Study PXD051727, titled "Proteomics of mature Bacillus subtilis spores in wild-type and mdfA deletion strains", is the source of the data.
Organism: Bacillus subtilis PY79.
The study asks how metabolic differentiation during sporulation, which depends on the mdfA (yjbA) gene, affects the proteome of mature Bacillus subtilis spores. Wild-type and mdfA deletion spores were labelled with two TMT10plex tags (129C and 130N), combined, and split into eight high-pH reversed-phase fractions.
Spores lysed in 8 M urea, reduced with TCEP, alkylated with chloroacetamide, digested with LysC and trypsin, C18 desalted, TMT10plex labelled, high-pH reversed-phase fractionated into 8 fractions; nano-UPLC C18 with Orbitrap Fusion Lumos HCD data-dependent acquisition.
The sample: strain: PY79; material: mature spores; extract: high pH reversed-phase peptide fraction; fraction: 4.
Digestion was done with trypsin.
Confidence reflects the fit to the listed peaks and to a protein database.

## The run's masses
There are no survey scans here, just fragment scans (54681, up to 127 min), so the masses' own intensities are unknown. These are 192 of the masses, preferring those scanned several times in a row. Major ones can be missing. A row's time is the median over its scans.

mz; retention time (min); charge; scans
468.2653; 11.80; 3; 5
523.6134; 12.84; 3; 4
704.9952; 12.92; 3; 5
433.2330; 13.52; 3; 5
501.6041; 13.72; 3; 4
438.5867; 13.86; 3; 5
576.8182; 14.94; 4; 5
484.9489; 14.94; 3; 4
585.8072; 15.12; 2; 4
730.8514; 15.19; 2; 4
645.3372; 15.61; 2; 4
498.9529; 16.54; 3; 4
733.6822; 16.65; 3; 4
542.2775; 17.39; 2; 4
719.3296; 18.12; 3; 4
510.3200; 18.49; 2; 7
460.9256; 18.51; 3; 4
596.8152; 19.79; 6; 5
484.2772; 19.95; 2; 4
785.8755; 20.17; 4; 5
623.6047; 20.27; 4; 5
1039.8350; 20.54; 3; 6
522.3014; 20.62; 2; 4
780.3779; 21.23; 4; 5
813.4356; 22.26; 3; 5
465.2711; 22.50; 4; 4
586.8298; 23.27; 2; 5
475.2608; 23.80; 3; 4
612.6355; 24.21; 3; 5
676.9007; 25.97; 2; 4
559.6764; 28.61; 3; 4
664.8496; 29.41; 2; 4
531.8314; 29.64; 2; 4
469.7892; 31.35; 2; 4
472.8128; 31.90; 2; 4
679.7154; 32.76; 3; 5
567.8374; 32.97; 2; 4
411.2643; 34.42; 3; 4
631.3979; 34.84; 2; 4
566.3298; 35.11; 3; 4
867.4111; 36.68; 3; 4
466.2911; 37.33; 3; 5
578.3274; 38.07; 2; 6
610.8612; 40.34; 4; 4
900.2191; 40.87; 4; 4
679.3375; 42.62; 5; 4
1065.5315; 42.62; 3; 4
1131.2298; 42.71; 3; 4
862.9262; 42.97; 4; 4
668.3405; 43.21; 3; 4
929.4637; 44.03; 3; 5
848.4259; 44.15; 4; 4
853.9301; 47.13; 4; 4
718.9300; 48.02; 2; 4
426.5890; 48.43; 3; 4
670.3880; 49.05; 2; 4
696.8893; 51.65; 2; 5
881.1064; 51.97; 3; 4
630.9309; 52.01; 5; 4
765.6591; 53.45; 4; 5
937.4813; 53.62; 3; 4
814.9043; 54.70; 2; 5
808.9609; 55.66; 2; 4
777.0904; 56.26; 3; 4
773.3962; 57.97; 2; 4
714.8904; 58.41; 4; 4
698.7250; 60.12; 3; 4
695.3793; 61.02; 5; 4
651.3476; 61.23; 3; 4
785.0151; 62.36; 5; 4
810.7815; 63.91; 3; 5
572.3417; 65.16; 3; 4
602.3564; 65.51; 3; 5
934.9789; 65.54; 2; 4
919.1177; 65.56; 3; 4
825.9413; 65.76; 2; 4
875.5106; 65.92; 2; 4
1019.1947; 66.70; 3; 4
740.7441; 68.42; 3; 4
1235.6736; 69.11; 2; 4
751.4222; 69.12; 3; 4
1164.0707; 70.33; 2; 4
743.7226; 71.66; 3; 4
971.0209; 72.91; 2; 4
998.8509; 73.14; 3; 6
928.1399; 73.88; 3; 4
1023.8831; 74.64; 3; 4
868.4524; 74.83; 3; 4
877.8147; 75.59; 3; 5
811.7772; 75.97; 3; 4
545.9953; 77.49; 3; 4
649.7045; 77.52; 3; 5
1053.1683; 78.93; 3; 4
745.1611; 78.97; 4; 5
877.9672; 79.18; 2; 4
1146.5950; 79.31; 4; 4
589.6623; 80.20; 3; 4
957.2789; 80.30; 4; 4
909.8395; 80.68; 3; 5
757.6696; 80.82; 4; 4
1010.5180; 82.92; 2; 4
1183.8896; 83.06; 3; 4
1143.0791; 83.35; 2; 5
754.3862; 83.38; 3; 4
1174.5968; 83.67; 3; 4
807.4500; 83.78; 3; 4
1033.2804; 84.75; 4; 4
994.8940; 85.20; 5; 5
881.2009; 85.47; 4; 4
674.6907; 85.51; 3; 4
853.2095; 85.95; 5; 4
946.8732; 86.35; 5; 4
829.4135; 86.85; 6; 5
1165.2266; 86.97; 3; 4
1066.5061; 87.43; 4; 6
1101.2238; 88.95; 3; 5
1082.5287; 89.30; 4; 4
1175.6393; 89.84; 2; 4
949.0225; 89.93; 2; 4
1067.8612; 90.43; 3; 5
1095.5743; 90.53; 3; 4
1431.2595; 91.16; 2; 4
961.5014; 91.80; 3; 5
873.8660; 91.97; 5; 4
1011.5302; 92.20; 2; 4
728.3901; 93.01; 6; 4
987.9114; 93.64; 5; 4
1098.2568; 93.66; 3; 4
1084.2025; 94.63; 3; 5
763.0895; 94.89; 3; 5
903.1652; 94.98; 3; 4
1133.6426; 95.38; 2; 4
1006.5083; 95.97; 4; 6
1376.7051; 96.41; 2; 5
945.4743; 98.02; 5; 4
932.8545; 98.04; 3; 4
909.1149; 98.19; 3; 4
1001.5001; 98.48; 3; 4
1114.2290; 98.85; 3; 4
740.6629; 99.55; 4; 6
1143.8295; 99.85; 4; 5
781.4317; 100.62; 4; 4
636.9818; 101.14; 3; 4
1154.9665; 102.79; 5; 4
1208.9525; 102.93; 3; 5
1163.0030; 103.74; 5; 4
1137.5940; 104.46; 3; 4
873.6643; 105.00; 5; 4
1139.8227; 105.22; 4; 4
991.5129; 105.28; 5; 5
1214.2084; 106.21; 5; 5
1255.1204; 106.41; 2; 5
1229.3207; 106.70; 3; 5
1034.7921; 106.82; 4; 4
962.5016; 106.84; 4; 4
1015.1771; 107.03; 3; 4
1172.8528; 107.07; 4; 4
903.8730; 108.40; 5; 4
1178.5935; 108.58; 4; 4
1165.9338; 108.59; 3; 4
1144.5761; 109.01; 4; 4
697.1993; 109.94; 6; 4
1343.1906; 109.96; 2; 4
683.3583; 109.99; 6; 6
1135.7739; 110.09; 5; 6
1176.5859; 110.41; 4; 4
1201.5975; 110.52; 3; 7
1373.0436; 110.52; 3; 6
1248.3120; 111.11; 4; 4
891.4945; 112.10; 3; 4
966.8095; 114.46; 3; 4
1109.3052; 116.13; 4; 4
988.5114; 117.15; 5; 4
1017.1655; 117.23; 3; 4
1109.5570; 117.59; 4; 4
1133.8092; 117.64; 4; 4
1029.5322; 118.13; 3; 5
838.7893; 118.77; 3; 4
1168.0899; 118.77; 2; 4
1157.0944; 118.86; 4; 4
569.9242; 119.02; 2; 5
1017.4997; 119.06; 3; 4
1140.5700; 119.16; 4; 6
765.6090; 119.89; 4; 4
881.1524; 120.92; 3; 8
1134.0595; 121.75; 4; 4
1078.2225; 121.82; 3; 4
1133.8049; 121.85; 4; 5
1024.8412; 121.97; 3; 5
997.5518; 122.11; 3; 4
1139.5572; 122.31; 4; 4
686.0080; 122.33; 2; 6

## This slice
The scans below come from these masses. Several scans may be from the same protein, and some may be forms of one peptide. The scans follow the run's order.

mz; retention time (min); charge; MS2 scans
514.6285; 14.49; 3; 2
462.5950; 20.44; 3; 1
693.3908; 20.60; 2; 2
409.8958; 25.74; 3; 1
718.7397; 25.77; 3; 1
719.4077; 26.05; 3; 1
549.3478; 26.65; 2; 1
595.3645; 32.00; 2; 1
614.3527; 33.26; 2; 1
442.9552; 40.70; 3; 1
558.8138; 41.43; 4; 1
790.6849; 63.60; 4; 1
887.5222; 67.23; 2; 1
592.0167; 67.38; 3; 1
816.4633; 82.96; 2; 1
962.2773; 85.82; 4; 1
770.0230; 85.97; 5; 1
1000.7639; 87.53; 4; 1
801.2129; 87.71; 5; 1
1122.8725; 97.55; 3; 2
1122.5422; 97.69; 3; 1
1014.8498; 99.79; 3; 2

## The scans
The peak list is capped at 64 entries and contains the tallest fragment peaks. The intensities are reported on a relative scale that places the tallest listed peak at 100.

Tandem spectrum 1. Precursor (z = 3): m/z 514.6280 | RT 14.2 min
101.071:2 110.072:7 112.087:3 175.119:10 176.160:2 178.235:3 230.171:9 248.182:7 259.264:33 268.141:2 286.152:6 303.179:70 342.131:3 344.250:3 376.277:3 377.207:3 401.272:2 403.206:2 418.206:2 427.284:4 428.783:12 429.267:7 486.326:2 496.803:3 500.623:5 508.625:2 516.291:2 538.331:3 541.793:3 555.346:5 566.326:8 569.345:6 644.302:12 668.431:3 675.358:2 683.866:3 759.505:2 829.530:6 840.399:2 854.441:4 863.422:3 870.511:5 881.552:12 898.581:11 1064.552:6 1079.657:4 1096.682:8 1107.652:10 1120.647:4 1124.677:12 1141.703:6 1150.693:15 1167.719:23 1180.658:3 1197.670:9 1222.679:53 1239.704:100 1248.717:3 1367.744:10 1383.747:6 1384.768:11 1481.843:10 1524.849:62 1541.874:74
Hits:
* (tmt)-RSVIGRPEDQR, probability 0.90
From: Large ribosomal subunit protein uL30 (rpmD, P19947)
Annotation:
101.071  imm Q
112.087  imm R-NH3
175.119  y1
230.171  tag ion
286.152  y2-NH3
303.179  y2
342.131  int(PED)
418.206  y3
508.625  precursor-H2O+++
555.346  b3-NH3
644.302  y5
668.431  b4-NH3
840.399  y7-NH3
881.552  b6-NH3
898.581  b6
1096.682  a8
1107.652  b8-NH3
1124.677  b8
1222.679  b9-NH3
1239.704  b9
1541.874  precursor

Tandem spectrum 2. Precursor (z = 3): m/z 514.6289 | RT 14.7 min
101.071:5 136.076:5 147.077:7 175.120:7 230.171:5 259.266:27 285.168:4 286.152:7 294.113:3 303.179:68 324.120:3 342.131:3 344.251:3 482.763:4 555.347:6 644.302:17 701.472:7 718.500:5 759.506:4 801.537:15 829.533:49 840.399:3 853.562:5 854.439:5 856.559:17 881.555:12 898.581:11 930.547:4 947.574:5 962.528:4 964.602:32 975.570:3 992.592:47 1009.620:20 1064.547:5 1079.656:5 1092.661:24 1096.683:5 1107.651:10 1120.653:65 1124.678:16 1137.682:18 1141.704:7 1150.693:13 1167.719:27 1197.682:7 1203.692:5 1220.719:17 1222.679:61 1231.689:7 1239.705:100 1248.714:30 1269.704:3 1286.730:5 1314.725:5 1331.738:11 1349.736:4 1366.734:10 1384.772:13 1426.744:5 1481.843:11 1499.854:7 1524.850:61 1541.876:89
Same precursor as scan 1. Shared peaks include that scan's b6, b8, b9, y1, y2 and y5.
Hits:
* (tmt)-RSVIGRPEDQR, probability 0.90
From: Large ribosomal subunit protein uL30 (rpmD, P19947)
Annotation:
101.071  imm Q
175.120  y1
230.171  tag ion
285.168  y2-H2O
286.152  y2-NH3
303.179  y2
324.120  int(PED-H2O)
342.131  int(PED)
555.347  b3-NH3
644.302  y5
840.399  y7-NH3
881.555  b6-NH3
898.581  b6
1096.683  a8
1107.651  b8-NH3
1124.678  b8
1222.679  b9-NH3
1239.705  b9
1541.876  precursor

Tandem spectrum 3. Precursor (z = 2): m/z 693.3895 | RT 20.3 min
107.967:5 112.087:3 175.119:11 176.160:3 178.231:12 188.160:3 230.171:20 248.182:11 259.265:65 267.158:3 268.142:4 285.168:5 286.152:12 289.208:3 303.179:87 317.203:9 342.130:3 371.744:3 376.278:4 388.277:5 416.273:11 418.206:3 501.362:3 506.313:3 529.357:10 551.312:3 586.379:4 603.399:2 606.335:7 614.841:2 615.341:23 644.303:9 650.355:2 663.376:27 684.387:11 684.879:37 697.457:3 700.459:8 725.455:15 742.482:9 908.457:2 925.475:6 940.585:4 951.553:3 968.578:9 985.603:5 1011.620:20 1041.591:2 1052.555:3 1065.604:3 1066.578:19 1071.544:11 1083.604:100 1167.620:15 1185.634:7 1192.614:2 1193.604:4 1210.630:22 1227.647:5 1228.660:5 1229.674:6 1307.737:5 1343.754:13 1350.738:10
Compared with scan 1, this peptide measures about 156.10 Da lighter. Shared peaks include scan 1's y1, y2, y3 and y5. Moved by the same mass: that scan's b6 to 742.482 (b5 here), b8 to 968.578 (b7 here), b9 to 1083.604 (b8 here).
Hits:
* (tmt)-SVIGRPEDQR, probability 0.99
From: Large ribosomal subunit protein uL30 (rpmD, P19947)
Annotation:
112.087  imm R-NH3
175.119  y1
230.171  tag ion
285.168  y2-H2O
286.152  y2-NH3
289.208  a1
303.179  y2
317.203  b1
342.130  int(PED)
371.744  b5++
388.277  a2
416.273  b2
418.206  y3
501.362  a3
529.357  b3
586.379  b4
606.335  b9++
644.303  y5
684.387  precursor-H2O++
684.879  precursor-NH3++
725.455  b5-NH3
742.482  b5
940.585  a7
951.553  b7-NH3
968.578  b7
1052.555  y9-NH3
1066.578  b8-NH3
1083.604  b8

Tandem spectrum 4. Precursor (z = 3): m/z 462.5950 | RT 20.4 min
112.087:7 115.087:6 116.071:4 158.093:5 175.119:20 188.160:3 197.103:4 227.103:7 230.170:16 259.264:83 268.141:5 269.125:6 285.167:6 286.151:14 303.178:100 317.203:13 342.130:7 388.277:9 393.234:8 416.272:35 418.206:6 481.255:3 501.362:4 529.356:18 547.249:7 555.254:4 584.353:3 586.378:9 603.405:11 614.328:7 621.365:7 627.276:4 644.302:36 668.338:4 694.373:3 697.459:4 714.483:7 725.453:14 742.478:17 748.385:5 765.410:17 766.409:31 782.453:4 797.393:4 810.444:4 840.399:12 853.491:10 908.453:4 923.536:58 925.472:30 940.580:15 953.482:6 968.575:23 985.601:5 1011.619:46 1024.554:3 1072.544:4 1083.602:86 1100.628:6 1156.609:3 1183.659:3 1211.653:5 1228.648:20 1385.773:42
The same neutral mass as scan 3, in a different charge state and at about the same time. The peaks in common include scan 3's b4, b5, b7, b8, y1, y2, y3 and y5.
Hits:
* (tmt)-SVIGRPEDQR, probability 0.99
From: Large ribosomal subunit protein uL30 (rpmD, P19947)
Annotation:
112.087  imm R-NH3
158.093  y1-NH3
175.119  y1
227.103  int(PE)
230.170  tag ion
285.167  y2-H2O
286.151  y2-NH3
303.178  y2
317.203  b1
342.130  int(PED)
388.277  a2
416.272  b2
418.206  y3
501.362  a3
529.356  b3
547.249  y4
586.378  b4
627.276  y5-NH3
644.302  y5
714.483  a5
725.453  b5-NH3
742.478  b5
840.399  y7-NH3
940.580  a7
953.482  y8-NH3
968.575  b7
1083.602  b8
1183.659  a9
1211.653  b9
1385.773  precursor

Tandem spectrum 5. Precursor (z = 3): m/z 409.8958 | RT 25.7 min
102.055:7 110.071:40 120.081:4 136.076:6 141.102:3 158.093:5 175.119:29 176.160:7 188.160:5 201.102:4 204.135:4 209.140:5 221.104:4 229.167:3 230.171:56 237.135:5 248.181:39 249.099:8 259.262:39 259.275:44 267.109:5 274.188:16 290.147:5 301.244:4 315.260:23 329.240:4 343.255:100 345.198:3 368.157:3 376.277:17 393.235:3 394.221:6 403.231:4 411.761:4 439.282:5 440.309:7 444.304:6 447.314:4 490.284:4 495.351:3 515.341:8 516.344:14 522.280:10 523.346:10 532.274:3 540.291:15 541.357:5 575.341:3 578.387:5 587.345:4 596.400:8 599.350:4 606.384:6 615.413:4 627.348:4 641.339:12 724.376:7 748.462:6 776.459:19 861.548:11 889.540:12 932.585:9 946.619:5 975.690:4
Hits:
* (tmt)-LPM(ox)TEHVR, probability 0.99
From: Putative tRNA (cytidine(34)-2'-O)-methyltransferase (cspR, O31590)
Annotation:
102.055  imm E
110.071  imm H
158.093  y1-NH3
175.119  y1
230.171  tag ion
274.188  y2
315.260  a1
343.255  b1
368.157  int(TEH)
393.235  y3-H2O
394.221  y3-NH3
440.309  b2
522.280  y4-H2O
523.346  b3-CH4SO
540.291  y4
587.345  b3
641.339  y5
724.376  y6-CH4SO

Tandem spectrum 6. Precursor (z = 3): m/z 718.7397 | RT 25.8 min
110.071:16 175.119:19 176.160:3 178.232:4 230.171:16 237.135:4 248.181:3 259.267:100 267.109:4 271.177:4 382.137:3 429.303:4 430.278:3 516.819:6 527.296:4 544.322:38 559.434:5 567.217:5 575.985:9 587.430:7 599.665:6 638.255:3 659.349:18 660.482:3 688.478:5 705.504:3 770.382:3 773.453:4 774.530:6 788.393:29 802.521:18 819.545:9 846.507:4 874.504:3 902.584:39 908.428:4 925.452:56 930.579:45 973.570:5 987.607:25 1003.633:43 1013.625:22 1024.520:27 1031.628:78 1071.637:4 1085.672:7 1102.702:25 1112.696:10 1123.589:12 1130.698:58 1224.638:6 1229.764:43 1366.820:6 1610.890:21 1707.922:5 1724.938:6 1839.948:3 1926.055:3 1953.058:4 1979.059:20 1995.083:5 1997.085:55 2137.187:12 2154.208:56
Hits:
* (tmt)-K(tmt)TNQTVVHEDNAAIR, probability 0.99
From: Large ribosomal subunit protein uL30 (rpmD, P19947)
Annotation:
110.071  imm H
175.119  y1
230.171  tag ion
237.135  int(VH)
267.109  int(HE)
271.177  y2-NH3
382.137  int(HED)
430.278  y4
527.296  y5-NH3
544.322  y5
559.434  a1
587.430  b1
659.349  y6
660.482  a2
688.478  b2
770.382  y7-H2O
774.530  a3
788.393  y7
802.521  b3
902.584  a4
908.428  y8-NH3
925.452  y8
930.579  b4
1003.633  a5
1013.625  b5-H2O
1024.520  y9
1031.628  b5
1102.702  a6
1112.696  b6-H2O
1123.589  y10
1130.698  b6
1224.638  y11
1229.764  b7
1366.820  b8
1610.890  b10
1707.922  b11-NH3
1724.938  b11
2154.208  precursor

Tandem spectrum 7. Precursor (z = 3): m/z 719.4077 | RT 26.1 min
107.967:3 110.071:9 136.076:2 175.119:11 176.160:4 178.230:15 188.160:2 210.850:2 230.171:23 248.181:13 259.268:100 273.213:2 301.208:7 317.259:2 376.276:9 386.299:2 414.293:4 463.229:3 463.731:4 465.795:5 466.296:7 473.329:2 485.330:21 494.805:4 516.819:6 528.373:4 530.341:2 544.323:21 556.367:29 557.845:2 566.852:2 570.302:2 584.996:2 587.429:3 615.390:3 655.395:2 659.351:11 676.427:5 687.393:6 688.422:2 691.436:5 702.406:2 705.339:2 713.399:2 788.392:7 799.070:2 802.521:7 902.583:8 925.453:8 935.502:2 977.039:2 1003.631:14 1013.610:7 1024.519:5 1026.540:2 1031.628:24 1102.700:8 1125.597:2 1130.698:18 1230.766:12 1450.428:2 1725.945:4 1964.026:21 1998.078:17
Hits:
* (tmt)-K(tmt)TNQTVVHEDNAAIR picked at isotope +2, probability 0.99
From: Large ribosomal subunit protein uL30 (rpmD, P19947)
Annotation:
110.071  imm H
175.119  y1
230.171  tag ion
463.229  y8++
463.731  y8++ 13C
465.795  b4++
466.296  b4++ 13C
544.323  y5
587.429  b1
615.390  b7++
659.351  y6
788.392  y7
802.521  b3
925.453  y8
1003.631  a5
1013.610  b5-H2O
1024.519  y9
1031.628  b5
1102.700  a6
1130.698  b6

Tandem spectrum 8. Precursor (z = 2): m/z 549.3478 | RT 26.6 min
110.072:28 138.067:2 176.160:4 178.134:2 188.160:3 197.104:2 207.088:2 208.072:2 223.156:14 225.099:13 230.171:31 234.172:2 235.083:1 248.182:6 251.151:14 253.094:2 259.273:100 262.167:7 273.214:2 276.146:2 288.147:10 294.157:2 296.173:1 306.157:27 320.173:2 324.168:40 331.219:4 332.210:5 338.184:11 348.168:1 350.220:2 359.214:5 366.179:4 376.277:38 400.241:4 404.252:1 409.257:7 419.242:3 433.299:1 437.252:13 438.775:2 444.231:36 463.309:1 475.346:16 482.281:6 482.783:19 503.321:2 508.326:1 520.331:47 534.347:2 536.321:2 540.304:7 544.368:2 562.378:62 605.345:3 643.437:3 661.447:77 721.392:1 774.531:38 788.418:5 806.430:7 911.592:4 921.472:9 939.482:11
Hits:
* VSHLVSVK(tmt), probability 0.99
From: Large ribosomal subunit protein uL30 (rpmD, P19947)
Annotation:
110.072  imm H
197.104  int(SH-CO)
207.088  int(SH-H2O)
223.156  int(HL-CO)
225.099  int(SH)
230.171  tag ion
251.151  int(HL)
296.173  a3
306.157  b3-H2O
320.173  int(SHL-H2O)
324.168  b3
338.184  int(SHL)
350.220  int(HLV)
376.277  y1
409.257  a4
419.242  b4-H2O
437.252  b4
475.346  y2
508.326  a5
536.321  b5
544.368  y3-H2O
562.378  y3
605.345  b6-H2O
643.437  y4-H2O
661.447  y4
774.531  y5
911.592  y6

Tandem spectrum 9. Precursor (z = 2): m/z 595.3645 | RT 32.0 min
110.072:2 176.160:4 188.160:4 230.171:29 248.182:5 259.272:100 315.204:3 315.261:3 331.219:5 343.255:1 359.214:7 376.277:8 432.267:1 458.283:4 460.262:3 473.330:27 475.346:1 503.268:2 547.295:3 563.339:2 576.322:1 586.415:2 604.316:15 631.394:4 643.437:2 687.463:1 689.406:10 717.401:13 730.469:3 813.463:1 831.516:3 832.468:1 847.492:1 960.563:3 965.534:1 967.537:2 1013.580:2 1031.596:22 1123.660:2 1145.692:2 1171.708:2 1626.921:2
Hits:
* (tmt)-ETSGLPK(tmt), probability 0.99
From: Putative tRNA (cytidine(34)-2'-O)-methyltransferase (cspR, O31590)
Annotation:
230.171  tag ion
331.219  a1
359.214  b1
376.277  y1
432.267  a2
460.262  b2
473.330  y2
547.295  b3
576.322  a4
586.415  y3
604.316  b4
643.437  y4
689.406  a5
717.401  b5
730.469  y5
831.516  y6

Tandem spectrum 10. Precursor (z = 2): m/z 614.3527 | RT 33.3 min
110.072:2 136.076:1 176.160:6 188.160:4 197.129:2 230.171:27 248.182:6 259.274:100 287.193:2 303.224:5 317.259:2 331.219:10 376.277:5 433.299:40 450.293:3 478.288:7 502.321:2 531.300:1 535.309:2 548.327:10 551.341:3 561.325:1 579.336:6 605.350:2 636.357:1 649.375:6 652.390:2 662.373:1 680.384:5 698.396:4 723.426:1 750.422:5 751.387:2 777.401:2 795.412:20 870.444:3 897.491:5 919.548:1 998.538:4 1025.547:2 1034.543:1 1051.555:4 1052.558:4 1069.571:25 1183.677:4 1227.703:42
Hits:
* (tmt)-TFTTN(deam)GK(tmt), probability 0.99
From: Aconitate hydratase A (citB, P09339)
Annotation:
230.171  tag ion
303.224  a1
331.219  b1
376.277  y1
433.299  y2
450.293  a2
478.288  b2
531.300  y3-NH3
548.327  y3
551.341  a3
561.325  b3-H2O
579.336  b3
605.350  precursor-H2O++
649.375  y4
652.390  a4
662.373  b4-H2O
680.384  b4
750.422  y5
777.401  b5-H2O
795.412  b5
897.491  y6
1227.703  precursor

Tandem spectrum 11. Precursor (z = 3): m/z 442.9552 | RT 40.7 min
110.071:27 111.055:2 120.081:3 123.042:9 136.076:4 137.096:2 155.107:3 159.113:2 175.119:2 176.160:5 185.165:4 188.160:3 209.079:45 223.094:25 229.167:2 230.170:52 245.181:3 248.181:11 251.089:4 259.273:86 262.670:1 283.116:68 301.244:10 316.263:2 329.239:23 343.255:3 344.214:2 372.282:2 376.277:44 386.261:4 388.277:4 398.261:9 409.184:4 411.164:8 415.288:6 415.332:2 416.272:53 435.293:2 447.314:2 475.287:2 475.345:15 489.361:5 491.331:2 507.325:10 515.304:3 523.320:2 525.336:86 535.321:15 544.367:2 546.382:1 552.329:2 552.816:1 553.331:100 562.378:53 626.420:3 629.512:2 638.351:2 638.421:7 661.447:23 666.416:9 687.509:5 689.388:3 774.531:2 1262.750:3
Compared with scan 8, this peptide measures about 229.16 Da heavier. Shared peaks include scan 8's y1, y2, y3, y4 and y5. Moved by the same mass: scan 8's b3 to 553.331, b4 to 666.416.
Hits:
* (tmt)-VSHLVSVK(tmt), probability 0.99
From: Large ribosomal subunit protein uL30 (rpmD, P19947)
Annotation:
110.071  imm H
230.170  tag ion
301.244  a1
329.239  b1
376.277  y1
388.277  a2
398.261  b2-H2O
416.272  b2
475.345  y2
525.336  a3
535.321  b3-H2O
544.367  y3-H2O
553.331  b3
562.378  y3
638.421  a4
661.447  y4
666.416  b4
774.531  y5

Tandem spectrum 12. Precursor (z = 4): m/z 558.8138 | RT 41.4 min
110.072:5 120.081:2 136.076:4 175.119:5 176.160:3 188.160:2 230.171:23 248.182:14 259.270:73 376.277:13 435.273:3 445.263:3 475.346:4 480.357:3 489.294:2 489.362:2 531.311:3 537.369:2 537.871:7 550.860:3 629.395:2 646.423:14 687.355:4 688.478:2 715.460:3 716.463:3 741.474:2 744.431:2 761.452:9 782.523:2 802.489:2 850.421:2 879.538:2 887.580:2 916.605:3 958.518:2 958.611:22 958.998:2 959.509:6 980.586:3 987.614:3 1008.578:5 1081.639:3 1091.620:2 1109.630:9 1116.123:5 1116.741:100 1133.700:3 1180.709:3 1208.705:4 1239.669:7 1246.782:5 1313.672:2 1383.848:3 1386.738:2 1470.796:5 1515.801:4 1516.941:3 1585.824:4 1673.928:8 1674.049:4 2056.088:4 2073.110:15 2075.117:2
Hits:
* (tmt)-K(tmt)EYETVFDDNK(tmt)R picked at isotope +1, probability 0.99
From: Aconitate hydratase A (citB, P09339)
Annotation:
120.081  imm F
136.076  imm Y
175.119  y1
230.171  tag ion
629.395  y3-NH3
646.423  y3
688.478  a2
716.463  b2
744.431  y4-NH3
761.452  y4
879.538  b3
980.586  a4
1008.578  b4
1081.639  a5
1091.620  b5-H2O
1109.630  b5
1116.123  precursor++
1180.709  a6
1208.705  b6
1470.796  b8
1585.824  b9

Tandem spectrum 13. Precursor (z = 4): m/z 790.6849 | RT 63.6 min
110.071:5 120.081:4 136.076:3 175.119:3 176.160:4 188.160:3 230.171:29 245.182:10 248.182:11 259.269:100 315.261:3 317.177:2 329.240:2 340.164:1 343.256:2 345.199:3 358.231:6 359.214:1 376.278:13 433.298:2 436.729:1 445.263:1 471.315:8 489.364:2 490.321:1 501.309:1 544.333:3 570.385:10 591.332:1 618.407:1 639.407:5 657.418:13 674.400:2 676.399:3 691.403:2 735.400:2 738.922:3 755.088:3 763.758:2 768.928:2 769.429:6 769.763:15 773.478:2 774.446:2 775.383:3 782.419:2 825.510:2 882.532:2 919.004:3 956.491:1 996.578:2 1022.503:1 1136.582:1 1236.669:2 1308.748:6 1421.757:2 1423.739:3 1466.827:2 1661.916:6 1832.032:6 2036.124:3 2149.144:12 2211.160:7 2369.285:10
Hits:
* (tmt)-QLVSPAGNQGFGLNAEEENK(tmt)EIK(tmt), probability 0.99
From: Aconitate hydratase A (citB, P09339)
Annotation:
120.081  imm F
230.171  tag ion
245.182  y2++
340.164  int(PAGN)
358.231  b1
376.278  y1
471.315  b2
489.364  y2
570.385  b3
618.407  y3
639.407  b4-H2O
657.418  b4
674.400  y7++
738.922  y8++
774.446  y9++
825.510  b6
882.532  b7
996.578  b8
1661.916  y10
1832.032  y12
2036.124  y14

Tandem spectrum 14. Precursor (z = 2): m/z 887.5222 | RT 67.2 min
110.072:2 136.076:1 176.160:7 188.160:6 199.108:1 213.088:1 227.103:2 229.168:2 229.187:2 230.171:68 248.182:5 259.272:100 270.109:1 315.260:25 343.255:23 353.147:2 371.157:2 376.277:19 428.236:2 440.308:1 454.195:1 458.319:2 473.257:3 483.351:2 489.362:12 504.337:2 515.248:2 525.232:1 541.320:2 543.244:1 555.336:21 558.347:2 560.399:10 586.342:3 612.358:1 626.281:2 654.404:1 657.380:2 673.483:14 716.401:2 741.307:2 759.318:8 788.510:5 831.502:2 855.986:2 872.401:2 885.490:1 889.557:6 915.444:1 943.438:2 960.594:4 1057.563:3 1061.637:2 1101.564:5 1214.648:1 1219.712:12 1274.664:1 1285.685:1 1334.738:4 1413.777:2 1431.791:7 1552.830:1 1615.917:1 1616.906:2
Hits:
* (tmt)-LPN(deam)GTTATDLALK(tmt), probability 0.99
From: Aconitate hydratase A (citB, P09339)
Annotation:
213.088  int(PN(deam))
230.171  tag ion
270.109  int(PN(deam)G)
315.260  a1
343.255  b1
371.157  int(PN(deam)GT)
376.277  y1
440.308  b2
489.362  y2
543.244  int(PN(deam)GTTA)
555.336  b3
560.399  y3
612.358  b4
673.483  y4
716.401  y12++
788.510  y5
885.490  b7
889.557  y6
960.594  y7
1061.637  y8
1101.564  b9
1214.648  b10
1219.712  y10
1285.685  b11
1334.738  y11
1413.777  y12-H2O
1431.791  y12

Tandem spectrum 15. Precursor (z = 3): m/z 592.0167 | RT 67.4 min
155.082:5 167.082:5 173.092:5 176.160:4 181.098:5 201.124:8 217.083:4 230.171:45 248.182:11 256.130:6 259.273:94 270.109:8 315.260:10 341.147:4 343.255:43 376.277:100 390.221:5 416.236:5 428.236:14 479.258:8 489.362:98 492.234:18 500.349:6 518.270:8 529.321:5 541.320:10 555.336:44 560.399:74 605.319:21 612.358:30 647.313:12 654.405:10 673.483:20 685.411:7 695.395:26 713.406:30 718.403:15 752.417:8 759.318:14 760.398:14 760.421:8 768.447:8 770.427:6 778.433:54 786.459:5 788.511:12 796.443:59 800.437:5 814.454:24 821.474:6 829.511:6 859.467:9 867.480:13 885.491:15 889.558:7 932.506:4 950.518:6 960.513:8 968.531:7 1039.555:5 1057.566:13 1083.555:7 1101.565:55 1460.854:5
The same neutral mass as scan 14, in a different charge state and at about the same time. Shared peaks include scan 14's b7, b9, y1, y2, y3, y4, y5 and y6.
Hits:
* (tmt)-LPN(deam)GTTATDLALK(tmt), probability 0.98
From: Aconitate hydratase A (citB, P09339)
Annotation:
155.082  int(TA-H2O)
173.092  int(TA)
217.083  int(TD)
230.171  tag ion
270.109  int(PN(deam)G)
315.260  a1
343.255  b1
376.277  y1
489.362  y2
555.336  b3
560.399  y3
612.358  b4
673.483  y4
685.411  a5
695.395  b5-H2O
713.406  b5
786.459  a6
788.511  y5
796.443  b6-H2O
814.454  b6
867.480  b7-H2O
885.491  b7
889.558  y6
968.531  b8-H2O
1083.555  b9-H2O
1101.565  b9

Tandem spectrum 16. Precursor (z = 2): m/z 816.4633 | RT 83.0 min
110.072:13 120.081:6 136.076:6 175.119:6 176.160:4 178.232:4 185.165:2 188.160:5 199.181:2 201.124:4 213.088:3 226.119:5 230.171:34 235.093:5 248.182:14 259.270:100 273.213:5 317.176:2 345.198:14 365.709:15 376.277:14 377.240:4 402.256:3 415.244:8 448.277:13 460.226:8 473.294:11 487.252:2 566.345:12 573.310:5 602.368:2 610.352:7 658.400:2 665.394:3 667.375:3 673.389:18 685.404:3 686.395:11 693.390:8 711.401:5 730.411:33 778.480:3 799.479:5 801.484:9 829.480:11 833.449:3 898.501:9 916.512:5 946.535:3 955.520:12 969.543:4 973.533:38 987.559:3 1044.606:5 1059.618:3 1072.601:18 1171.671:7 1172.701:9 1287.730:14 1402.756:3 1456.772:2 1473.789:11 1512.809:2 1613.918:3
Hits:
* (tmt)-N(deam)DLLITSVLSGNR, probability 0.90
From: Aconitate hydratase A (citB, P09339)
Annotation:
175.119  y1
230.171  tag ion
345.198  b1
460.226  b2
573.310  b3
658.400  a4
686.395  b4
799.479  b5
833.449  y8
946.535  y9
969.543  b7-H2O
987.559  b7
1059.618  y10
1172.701  y11
1287.730  y12

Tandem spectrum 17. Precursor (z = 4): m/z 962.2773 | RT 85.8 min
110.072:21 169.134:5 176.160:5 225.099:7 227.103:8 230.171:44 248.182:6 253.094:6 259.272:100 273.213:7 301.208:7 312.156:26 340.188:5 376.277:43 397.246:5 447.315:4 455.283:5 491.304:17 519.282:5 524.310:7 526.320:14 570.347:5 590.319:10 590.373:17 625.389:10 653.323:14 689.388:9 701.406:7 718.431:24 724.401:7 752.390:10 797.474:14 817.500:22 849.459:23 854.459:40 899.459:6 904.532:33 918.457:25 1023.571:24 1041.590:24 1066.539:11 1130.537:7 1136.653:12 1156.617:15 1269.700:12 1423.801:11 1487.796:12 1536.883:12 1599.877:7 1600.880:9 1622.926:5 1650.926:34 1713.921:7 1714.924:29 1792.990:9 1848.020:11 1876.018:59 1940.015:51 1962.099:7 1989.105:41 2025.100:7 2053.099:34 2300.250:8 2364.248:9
Hits:
* (tmt)-AM(ox)AAVGGDPDK(tmt)INPEIPVDLVIDHSVQVDK(tmt), probability 0.99
From: Aconitate hydratase A (citB, P09339)
Annotation:
110.072  imm H
230.171  tag ion
273.213  a1
301.208  b1
312.156  int(PVD)
340.188  int(PEI)
376.277  y1
455.283  b3-CH4SO
491.304  y2
519.282  b3
524.310  int(PVDLV)
526.320  b4-CH4SO
570.347  int(PDK(tmt))
590.319  b4
590.373  y3
625.389  b5-CH4SO
689.388  b5
701.406  y4-NH3
718.431  y4
797.474  int(PDK(tmt)IN)
817.500  y5
849.459  b13-NH3++
854.459  b8-CH4SO
904.532  y6
918.457  b8
1041.590  y7
1066.539  b10-CH4SO
1130.537  b10
1156.617  y8
1269.700  y9
1423.801  b11-CH4SO
1487.796  b11
1536.883  b12-CH4SO
1600.880  b12
1650.926  b13-CH4SO
1714.924  b13
1792.990  y14

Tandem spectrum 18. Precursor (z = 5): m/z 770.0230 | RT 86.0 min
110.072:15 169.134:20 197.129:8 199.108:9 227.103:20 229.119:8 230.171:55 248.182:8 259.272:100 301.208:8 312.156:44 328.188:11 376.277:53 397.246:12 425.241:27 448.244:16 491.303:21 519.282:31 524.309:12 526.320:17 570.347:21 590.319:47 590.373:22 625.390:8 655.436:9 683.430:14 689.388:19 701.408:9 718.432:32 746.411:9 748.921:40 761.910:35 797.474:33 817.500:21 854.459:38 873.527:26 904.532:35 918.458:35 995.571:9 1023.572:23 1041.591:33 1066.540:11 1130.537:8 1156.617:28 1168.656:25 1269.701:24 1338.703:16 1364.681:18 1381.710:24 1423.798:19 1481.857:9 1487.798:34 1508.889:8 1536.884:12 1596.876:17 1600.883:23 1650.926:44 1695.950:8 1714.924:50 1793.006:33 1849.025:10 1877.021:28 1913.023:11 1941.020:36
The same neutral mass as scan 17, at another charge and at about the same time. Shared peaks include that scan's y3, y4, y5, y6, y7, y8, y9 and y14.
Hits:
* (tmt)-AM(ox)AAVGGDPDK(tmt)INPEIPVDLVIDHSVQVDK(tmt), probability 0.99
From: Aconitate hydratase A (citB, P09339)
Annotation:
110.072  imm H
169.134  int(PV-CO)
197.129  int(PV)
199.108  int(PE-CO)
227.103  int(PE)
229.119  int(DL)
230.171  tag ion
301.208  b1
312.156  int(PVD)
328.188  int(VDL)
376.277  y1
425.241  int(IPVD)
448.244  b2
491.303  y2
519.282  b3
524.309  int(PVDLV)
526.320  b4-CH4SO
570.347  int(PDK(tmt))
590.319  b4
590.373  y3
625.390  b5-CH4SO
683.430  int(PDK(tmt)I)
689.388  b5
701.408  y4-NH3
718.432  y4
746.411  b6
797.474  int(PDK(tmt)IN)
817.500  y5
854.459  b8-CH4SO
904.532  y6
918.458  b8
1041.591  y7
1066.540  b10-CH4SO
1130.537  b10
1156.617  y8
1269.701  y9
1423.798  b11-CH4SO
1481.857  y11
1487.798  b11
1536.884  b12-CH4SO
1596.876  y12
1600.883  b12
1650.926  b13-CH4SO
1695.950  y13
1714.924  b13
1793.006  y14
1877.021  b15-CH4SO
1913.023  a15
1941.020  b15

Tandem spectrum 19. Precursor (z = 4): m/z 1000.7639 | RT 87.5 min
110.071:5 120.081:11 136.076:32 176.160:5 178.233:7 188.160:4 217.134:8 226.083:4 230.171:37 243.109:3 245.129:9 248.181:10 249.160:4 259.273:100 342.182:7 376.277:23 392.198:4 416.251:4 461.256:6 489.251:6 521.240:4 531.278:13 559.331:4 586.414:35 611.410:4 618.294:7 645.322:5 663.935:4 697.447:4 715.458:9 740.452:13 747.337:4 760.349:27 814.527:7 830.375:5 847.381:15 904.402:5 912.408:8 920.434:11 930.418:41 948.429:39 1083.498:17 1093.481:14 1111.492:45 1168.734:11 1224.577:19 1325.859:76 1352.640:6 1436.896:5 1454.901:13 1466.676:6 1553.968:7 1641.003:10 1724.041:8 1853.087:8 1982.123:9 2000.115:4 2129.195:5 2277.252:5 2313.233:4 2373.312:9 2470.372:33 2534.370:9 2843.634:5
Hits:
* (tmt)-WDNDSTYIQNPPFFEEM(ox)SVEPGK(tmt)VEPLK(tmt), probability 0.99
From: Aconitate hydratase A (citB, P09339)
Annotation:
120.081  imm F
136.076  imm Y
217.134  int(PF-CO)
230.171  tag ion
243.109  int(QN)
245.129  int(PF)
342.182  int(PPF)
376.277  y1
392.198  int(PFF)
416.251  b1
489.251  int(PPFF)
521.240  int(PFFE)
531.278  b2
586.414  y3
611.410  int(PGK(tmt)V)
618.294  int(PPFFE)
645.322  b3
697.447  y4-H2O
715.458  y4
740.452  int(PGK(tmt)VE)
747.337  int(PPFFEE)
760.349  b4
814.527  y5
847.381  b5
920.434  a6
930.418  b6-H2O
948.429  b6
1083.498  a7
1093.481  b7-H2O
1111.492  b7
1224.577  b8
1325.859  y8
1352.640  b9
1436.896  y9-H2O
1454.901  y9
1466.676  b10
1553.968  y10
1641.003  y11
1724.041  y12-CH4SO
1853.087  y13-CH4SO
1982.123  y14-CH4SO
2129.195  y15-CH4SO
2373.312  y17-CH4SO
2470.372  y18-CH4SO
2534.370  y18

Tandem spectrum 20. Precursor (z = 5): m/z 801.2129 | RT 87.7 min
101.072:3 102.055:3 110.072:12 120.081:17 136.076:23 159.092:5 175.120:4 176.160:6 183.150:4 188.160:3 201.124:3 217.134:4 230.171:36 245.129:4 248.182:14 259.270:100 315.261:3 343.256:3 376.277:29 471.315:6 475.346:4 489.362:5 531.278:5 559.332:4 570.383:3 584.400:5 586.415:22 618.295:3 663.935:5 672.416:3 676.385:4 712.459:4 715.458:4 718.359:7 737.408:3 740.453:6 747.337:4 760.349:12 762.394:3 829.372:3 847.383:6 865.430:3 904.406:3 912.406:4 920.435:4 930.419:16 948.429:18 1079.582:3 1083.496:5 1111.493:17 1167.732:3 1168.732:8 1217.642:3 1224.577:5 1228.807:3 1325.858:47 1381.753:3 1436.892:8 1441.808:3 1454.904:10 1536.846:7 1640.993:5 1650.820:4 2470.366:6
Hits:
* (tmt)-WDNDSTYIQNPPFFEEM(ox)SVEPGK(tmt)VEPLK(tmt) picked at isotope +2, probability 0.90
* (tmt)-WDNDSTYIQN(deam)PPFFEEM(ox)SVEPGK(tmt)VEPLK(tmt) picked at isotope +1, probability 0.05
The extra dalton could be deamidation or an isotope peak.
From: Aconitate hydratase A (citB, P09339)
Annotation, taking the likeliest candidate:
101.072  imm Q
102.055  imm E
120.081  imm F
136.076  imm Y
159.092  imm W
217.134  int(PF-CO)
230.171  tag ion
245.129  int(PF)
376.277  y1
489.362  y2
531.278  b2
586.415  y3
618.295  int(PPFFE)
715.458  y4
740.453  int(PGK(tmt)VE)
747.337  int(PPFFEE)
760.349  b4
829.372  b5-H2O
847.383  b5
920.435  a6
930.419  b6-H2O
948.429  b6
1083.496  a7
1111.493  b7
1224.577  b8
1228.807  y7
1325.858  y8
1436.892  y9-H2O
1454.904  y9
1640.993  y11
2470.366  y18-CH4SO

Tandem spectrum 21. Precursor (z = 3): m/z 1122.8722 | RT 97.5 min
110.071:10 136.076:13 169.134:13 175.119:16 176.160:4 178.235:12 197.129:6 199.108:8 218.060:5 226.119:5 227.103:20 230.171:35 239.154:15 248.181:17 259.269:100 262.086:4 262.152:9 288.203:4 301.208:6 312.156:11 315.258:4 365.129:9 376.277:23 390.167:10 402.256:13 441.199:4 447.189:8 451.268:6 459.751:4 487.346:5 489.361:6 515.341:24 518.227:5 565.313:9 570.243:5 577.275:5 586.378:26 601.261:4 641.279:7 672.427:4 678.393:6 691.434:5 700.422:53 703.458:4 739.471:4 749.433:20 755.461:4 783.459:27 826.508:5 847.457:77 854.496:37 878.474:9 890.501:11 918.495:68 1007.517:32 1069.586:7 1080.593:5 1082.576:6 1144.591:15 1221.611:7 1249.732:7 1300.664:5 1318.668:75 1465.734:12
Hits:
* (tmt)-ATIANM(ox)APEYGATC(cam)GFFPVDEEALNYLR picked at isotope +1, probability 0.99
From: Aconitate hydratase A (citB, P09339)
Annotation:
136.076  imm Y
169.134  int(PV-CO)
175.119  y1
197.129  int(PV)
199.108  int(PE-CO)
218.060  int(C(cam)G)
227.103  int(PE)
230.171  tag ion
262.086  int(NM(ox))
288.203  y2
301.208  b1
312.156  int(PVD)
365.129  int(C(cam)GF)
390.167  int(PEY)
402.256  b2
441.199  int(PVDE)
447.189  int(PEYG)
451.268  y3
487.346  a3
515.341  b3
518.227  int(PEYGA)
565.313  y4
570.243  int(PVDEE)
586.378  b4
641.279  int(PVDEEA)
672.427  a5
678.393  y5
700.422  b5
749.433  y6
783.459  b6-CH4SO
847.457  b6
854.496  b7-CH4SO
878.474  y7
890.501  a7
918.495  b7
1007.517  y8
1080.593  b9-CH4SO
1144.591  b9
1221.611  y10
1300.664  y11-H2O
1318.668  y11
1465.734  y12

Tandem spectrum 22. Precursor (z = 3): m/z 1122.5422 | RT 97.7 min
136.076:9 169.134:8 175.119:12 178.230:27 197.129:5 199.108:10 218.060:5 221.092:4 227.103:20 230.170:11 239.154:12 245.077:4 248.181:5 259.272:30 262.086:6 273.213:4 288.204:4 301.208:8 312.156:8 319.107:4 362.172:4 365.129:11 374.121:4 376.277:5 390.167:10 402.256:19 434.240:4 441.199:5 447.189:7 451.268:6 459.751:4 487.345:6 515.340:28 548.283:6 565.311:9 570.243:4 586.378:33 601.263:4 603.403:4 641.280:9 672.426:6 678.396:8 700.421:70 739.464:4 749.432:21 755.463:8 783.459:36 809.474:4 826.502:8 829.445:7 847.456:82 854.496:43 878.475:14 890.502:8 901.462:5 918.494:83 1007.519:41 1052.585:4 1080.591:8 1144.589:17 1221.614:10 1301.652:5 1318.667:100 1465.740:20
Hits:
* (tmt)-ATIANM(ox)APEYGATC(cam)GFFPVDEEALNYLR, probability 0.99
From: Aconitate hydratase A (citB, P09339)
Annotation:
136.076  imm Y
169.134  int(PV-CO)
175.119  y1
197.129  int(PV)
199.108  int(PE-CO)
218.060  int(C(cam)G)
221.092  int(YG)
227.103  int(PE)
230.170  tag ion
245.077  int(DE)
262.086  int(NM(ox))
273.213  a1
288.204  y2
301.208  b1
312.156  int(PVD)
319.107  int(TC(cam)G)
365.129  int(C(cam)GF)
374.121  int(DEE)
390.167  int(PEY)
402.256  b2
434.240  y3-NH3
441.199  int(PVDE)
447.189  int(PEYG)
451.268  y3
487.345  a3
515.340  b3
548.283  y4-NH3
565.311  y4
570.243  int(PVDEE)
586.378  b4
641.280  int(PVDEEA)
672.426  a5
678.396  y5
700.421  b5
749.432  y6
783.459  b6-CH4SO
829.445  b6-H2O
847.456  b6
854.496  b7-CH4SO
878.475  y7
890.502  a7
901.462  b7-NH3
918.494  b7
1007.519  y8
1080.591  b9-CH4SO
1144.589  b9
1221.614  y10
1301.652  y11-NH3
1318.667  y11
1465.740  y12

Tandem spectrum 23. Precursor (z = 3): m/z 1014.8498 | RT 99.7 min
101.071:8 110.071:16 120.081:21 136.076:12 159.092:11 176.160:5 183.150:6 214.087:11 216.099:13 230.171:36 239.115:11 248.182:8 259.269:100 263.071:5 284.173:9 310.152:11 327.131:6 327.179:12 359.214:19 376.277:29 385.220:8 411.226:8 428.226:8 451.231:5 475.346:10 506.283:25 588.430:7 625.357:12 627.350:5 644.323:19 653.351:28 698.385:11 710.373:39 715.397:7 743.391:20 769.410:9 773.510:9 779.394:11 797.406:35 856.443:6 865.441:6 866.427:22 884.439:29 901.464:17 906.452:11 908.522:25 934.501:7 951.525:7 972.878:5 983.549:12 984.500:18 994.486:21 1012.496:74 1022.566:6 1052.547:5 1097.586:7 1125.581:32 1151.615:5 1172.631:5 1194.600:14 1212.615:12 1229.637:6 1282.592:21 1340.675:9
Hits:
* (tmt)-DGQNVYFNDIWPSM(ox)DEINALVK(tmt), probability 0.90
From: Aconitate hydratase A (citB, P09339)
Annotation:
101.071  imm Q
120.081  imm F
136.076  imm Y
159.092  imm W
230.171  tag ion
376.277  y1
475.346  y2
588.430  y3
644.323  b4
715.397  a5
743.391  b5
773.510  y5
906.452  b6
1282.592  b9
1340.675  y21-H2O++

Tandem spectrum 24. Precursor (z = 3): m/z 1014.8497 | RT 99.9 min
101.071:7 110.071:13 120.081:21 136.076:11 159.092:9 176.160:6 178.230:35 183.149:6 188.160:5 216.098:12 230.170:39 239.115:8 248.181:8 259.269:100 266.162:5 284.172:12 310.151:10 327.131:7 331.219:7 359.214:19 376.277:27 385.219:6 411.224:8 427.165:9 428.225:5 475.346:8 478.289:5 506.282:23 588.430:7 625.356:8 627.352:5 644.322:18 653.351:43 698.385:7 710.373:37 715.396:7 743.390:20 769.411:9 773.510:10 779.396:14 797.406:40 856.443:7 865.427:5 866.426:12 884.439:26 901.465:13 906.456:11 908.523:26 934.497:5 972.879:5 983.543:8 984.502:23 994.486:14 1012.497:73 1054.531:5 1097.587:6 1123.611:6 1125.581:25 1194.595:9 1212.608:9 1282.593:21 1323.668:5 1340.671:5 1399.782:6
Same precursor as scan 23 and at about the same time. The peaks in common include scan 23's b4, b5, b6, b9, y1, y2, y3 and y5.
Hits:
* (tmt)-DGQNVYFNDIWPSM(ox)DEINALVK(tmt), probability 0.90
From: Aconitate hydratase A (citB, P09339)
Annotation:
101.071  imm Q
120.081  imm F
136.076  imm Y
159.092  imm W
230.170  tag ion
376.277  y1
475.346  y2
588.430  y3
644.322  b4
715.396  a5
743.390  b5
773.510  y5
906.456  b6
1282.593  b9
1340.671  y21-H2O++

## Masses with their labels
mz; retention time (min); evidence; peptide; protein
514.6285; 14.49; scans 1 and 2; (tmt)-RSVIGRPEDQR; rpmD
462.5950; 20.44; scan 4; (tmt)-SVIGRPEDQR; rpmD
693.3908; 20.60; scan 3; (tmt)-SVIGRPEDQR; rpmD
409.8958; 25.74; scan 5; (tmt)-LPM(ox)TEHVR; cspR
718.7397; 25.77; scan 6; (tmt)-K(tmt)TNQTVVHEDNAAIR; rpmD
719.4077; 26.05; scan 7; (tmt)-K(tmt)TNQTVVHEDNAAIR picked at isotope +2; rpmD
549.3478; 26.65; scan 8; VSHLVSVK(tmt); rpmD
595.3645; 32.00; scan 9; (tmt)-ETSGLPK(tmt); cspR
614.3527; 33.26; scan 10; (tmt)-TFTTN(deam)GK(tmt); citB
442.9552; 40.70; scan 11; (tmt)-VSHLVSVK(tmt); rpmD
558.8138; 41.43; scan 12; (tmt)-K(tmt)EYETVFDDNK(tmt)R picked at isotope +1; citB
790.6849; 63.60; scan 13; (tmt)-QLVSPAGNQGFGLNAEEENK(tmt)EIK(tmt); citB
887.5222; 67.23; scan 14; (tmt)-LPN(deam)GTTATDLALK(tmt); citB
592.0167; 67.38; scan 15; (tmt)-LPN(deam)GTTATDLALK(tmt); citB
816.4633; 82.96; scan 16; (tmt)-N(deam)DLLITSVLSGNR; citB
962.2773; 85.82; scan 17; (tmt)-AM(ox)AAVGGDPDK(tmt)INPEIPVDLVIDHSVQVDK(tmt); citB
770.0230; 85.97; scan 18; (tmt)-AM(ox)AAVGGDPDK(tmt)INPEIPVDLVIDHSVQVDK(tmt); citB
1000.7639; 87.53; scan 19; (tmt)-WDNDSTYIQNPPFFEEM(ox)SVEPGK(tmt)VEPLK(tmt); citB
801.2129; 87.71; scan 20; (tmt)-WDNDSTYIQNPPFFEEM(ox)SVEPGK(tmt)VEPLK(tmt) picked at isotope +2; citB
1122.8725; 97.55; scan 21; (tmt)-ATIANM(ox)APEYGATC(cam)GFFPVDEEALNYLR picked at isotope +1; citB
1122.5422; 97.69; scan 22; (tmt)-ATIANM(ox)APEYGATC(cam)GFFPVDEEALNYLR; citB
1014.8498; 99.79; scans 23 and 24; (tmt)-DGQNVYFNDIWPSM(ox)DEINALVK(tmt); citB

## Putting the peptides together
- Scans 1, 2, 3, 4, 6, 7, 8 and 11: 4 peptides of Large ribosomal subunit protein uL30 (rpmD, P19947). These scans cover residues 10-20, 30-44 and 50-57 of its 59 residues.
- Scans 5 and 9: 2 peptides of Putative tRNA (cytidine(34)-2'-O)-methyltransferase (cspR, O31590). These scans cover residues 109-115 and 128-135 of its 160 residues.
- Scans 10, 12, 13, 14, 15, 16, 17, 18, 19, 20, 21, 22, 23 and 24: 9 peptides of Aconitate hydratase A (citB, P09339). These scans cover residues 18-24, 113-142, 265-277, 308-335, 404-426, 537-549, 593-614, 624-635 and 649-676 of its 909 residues.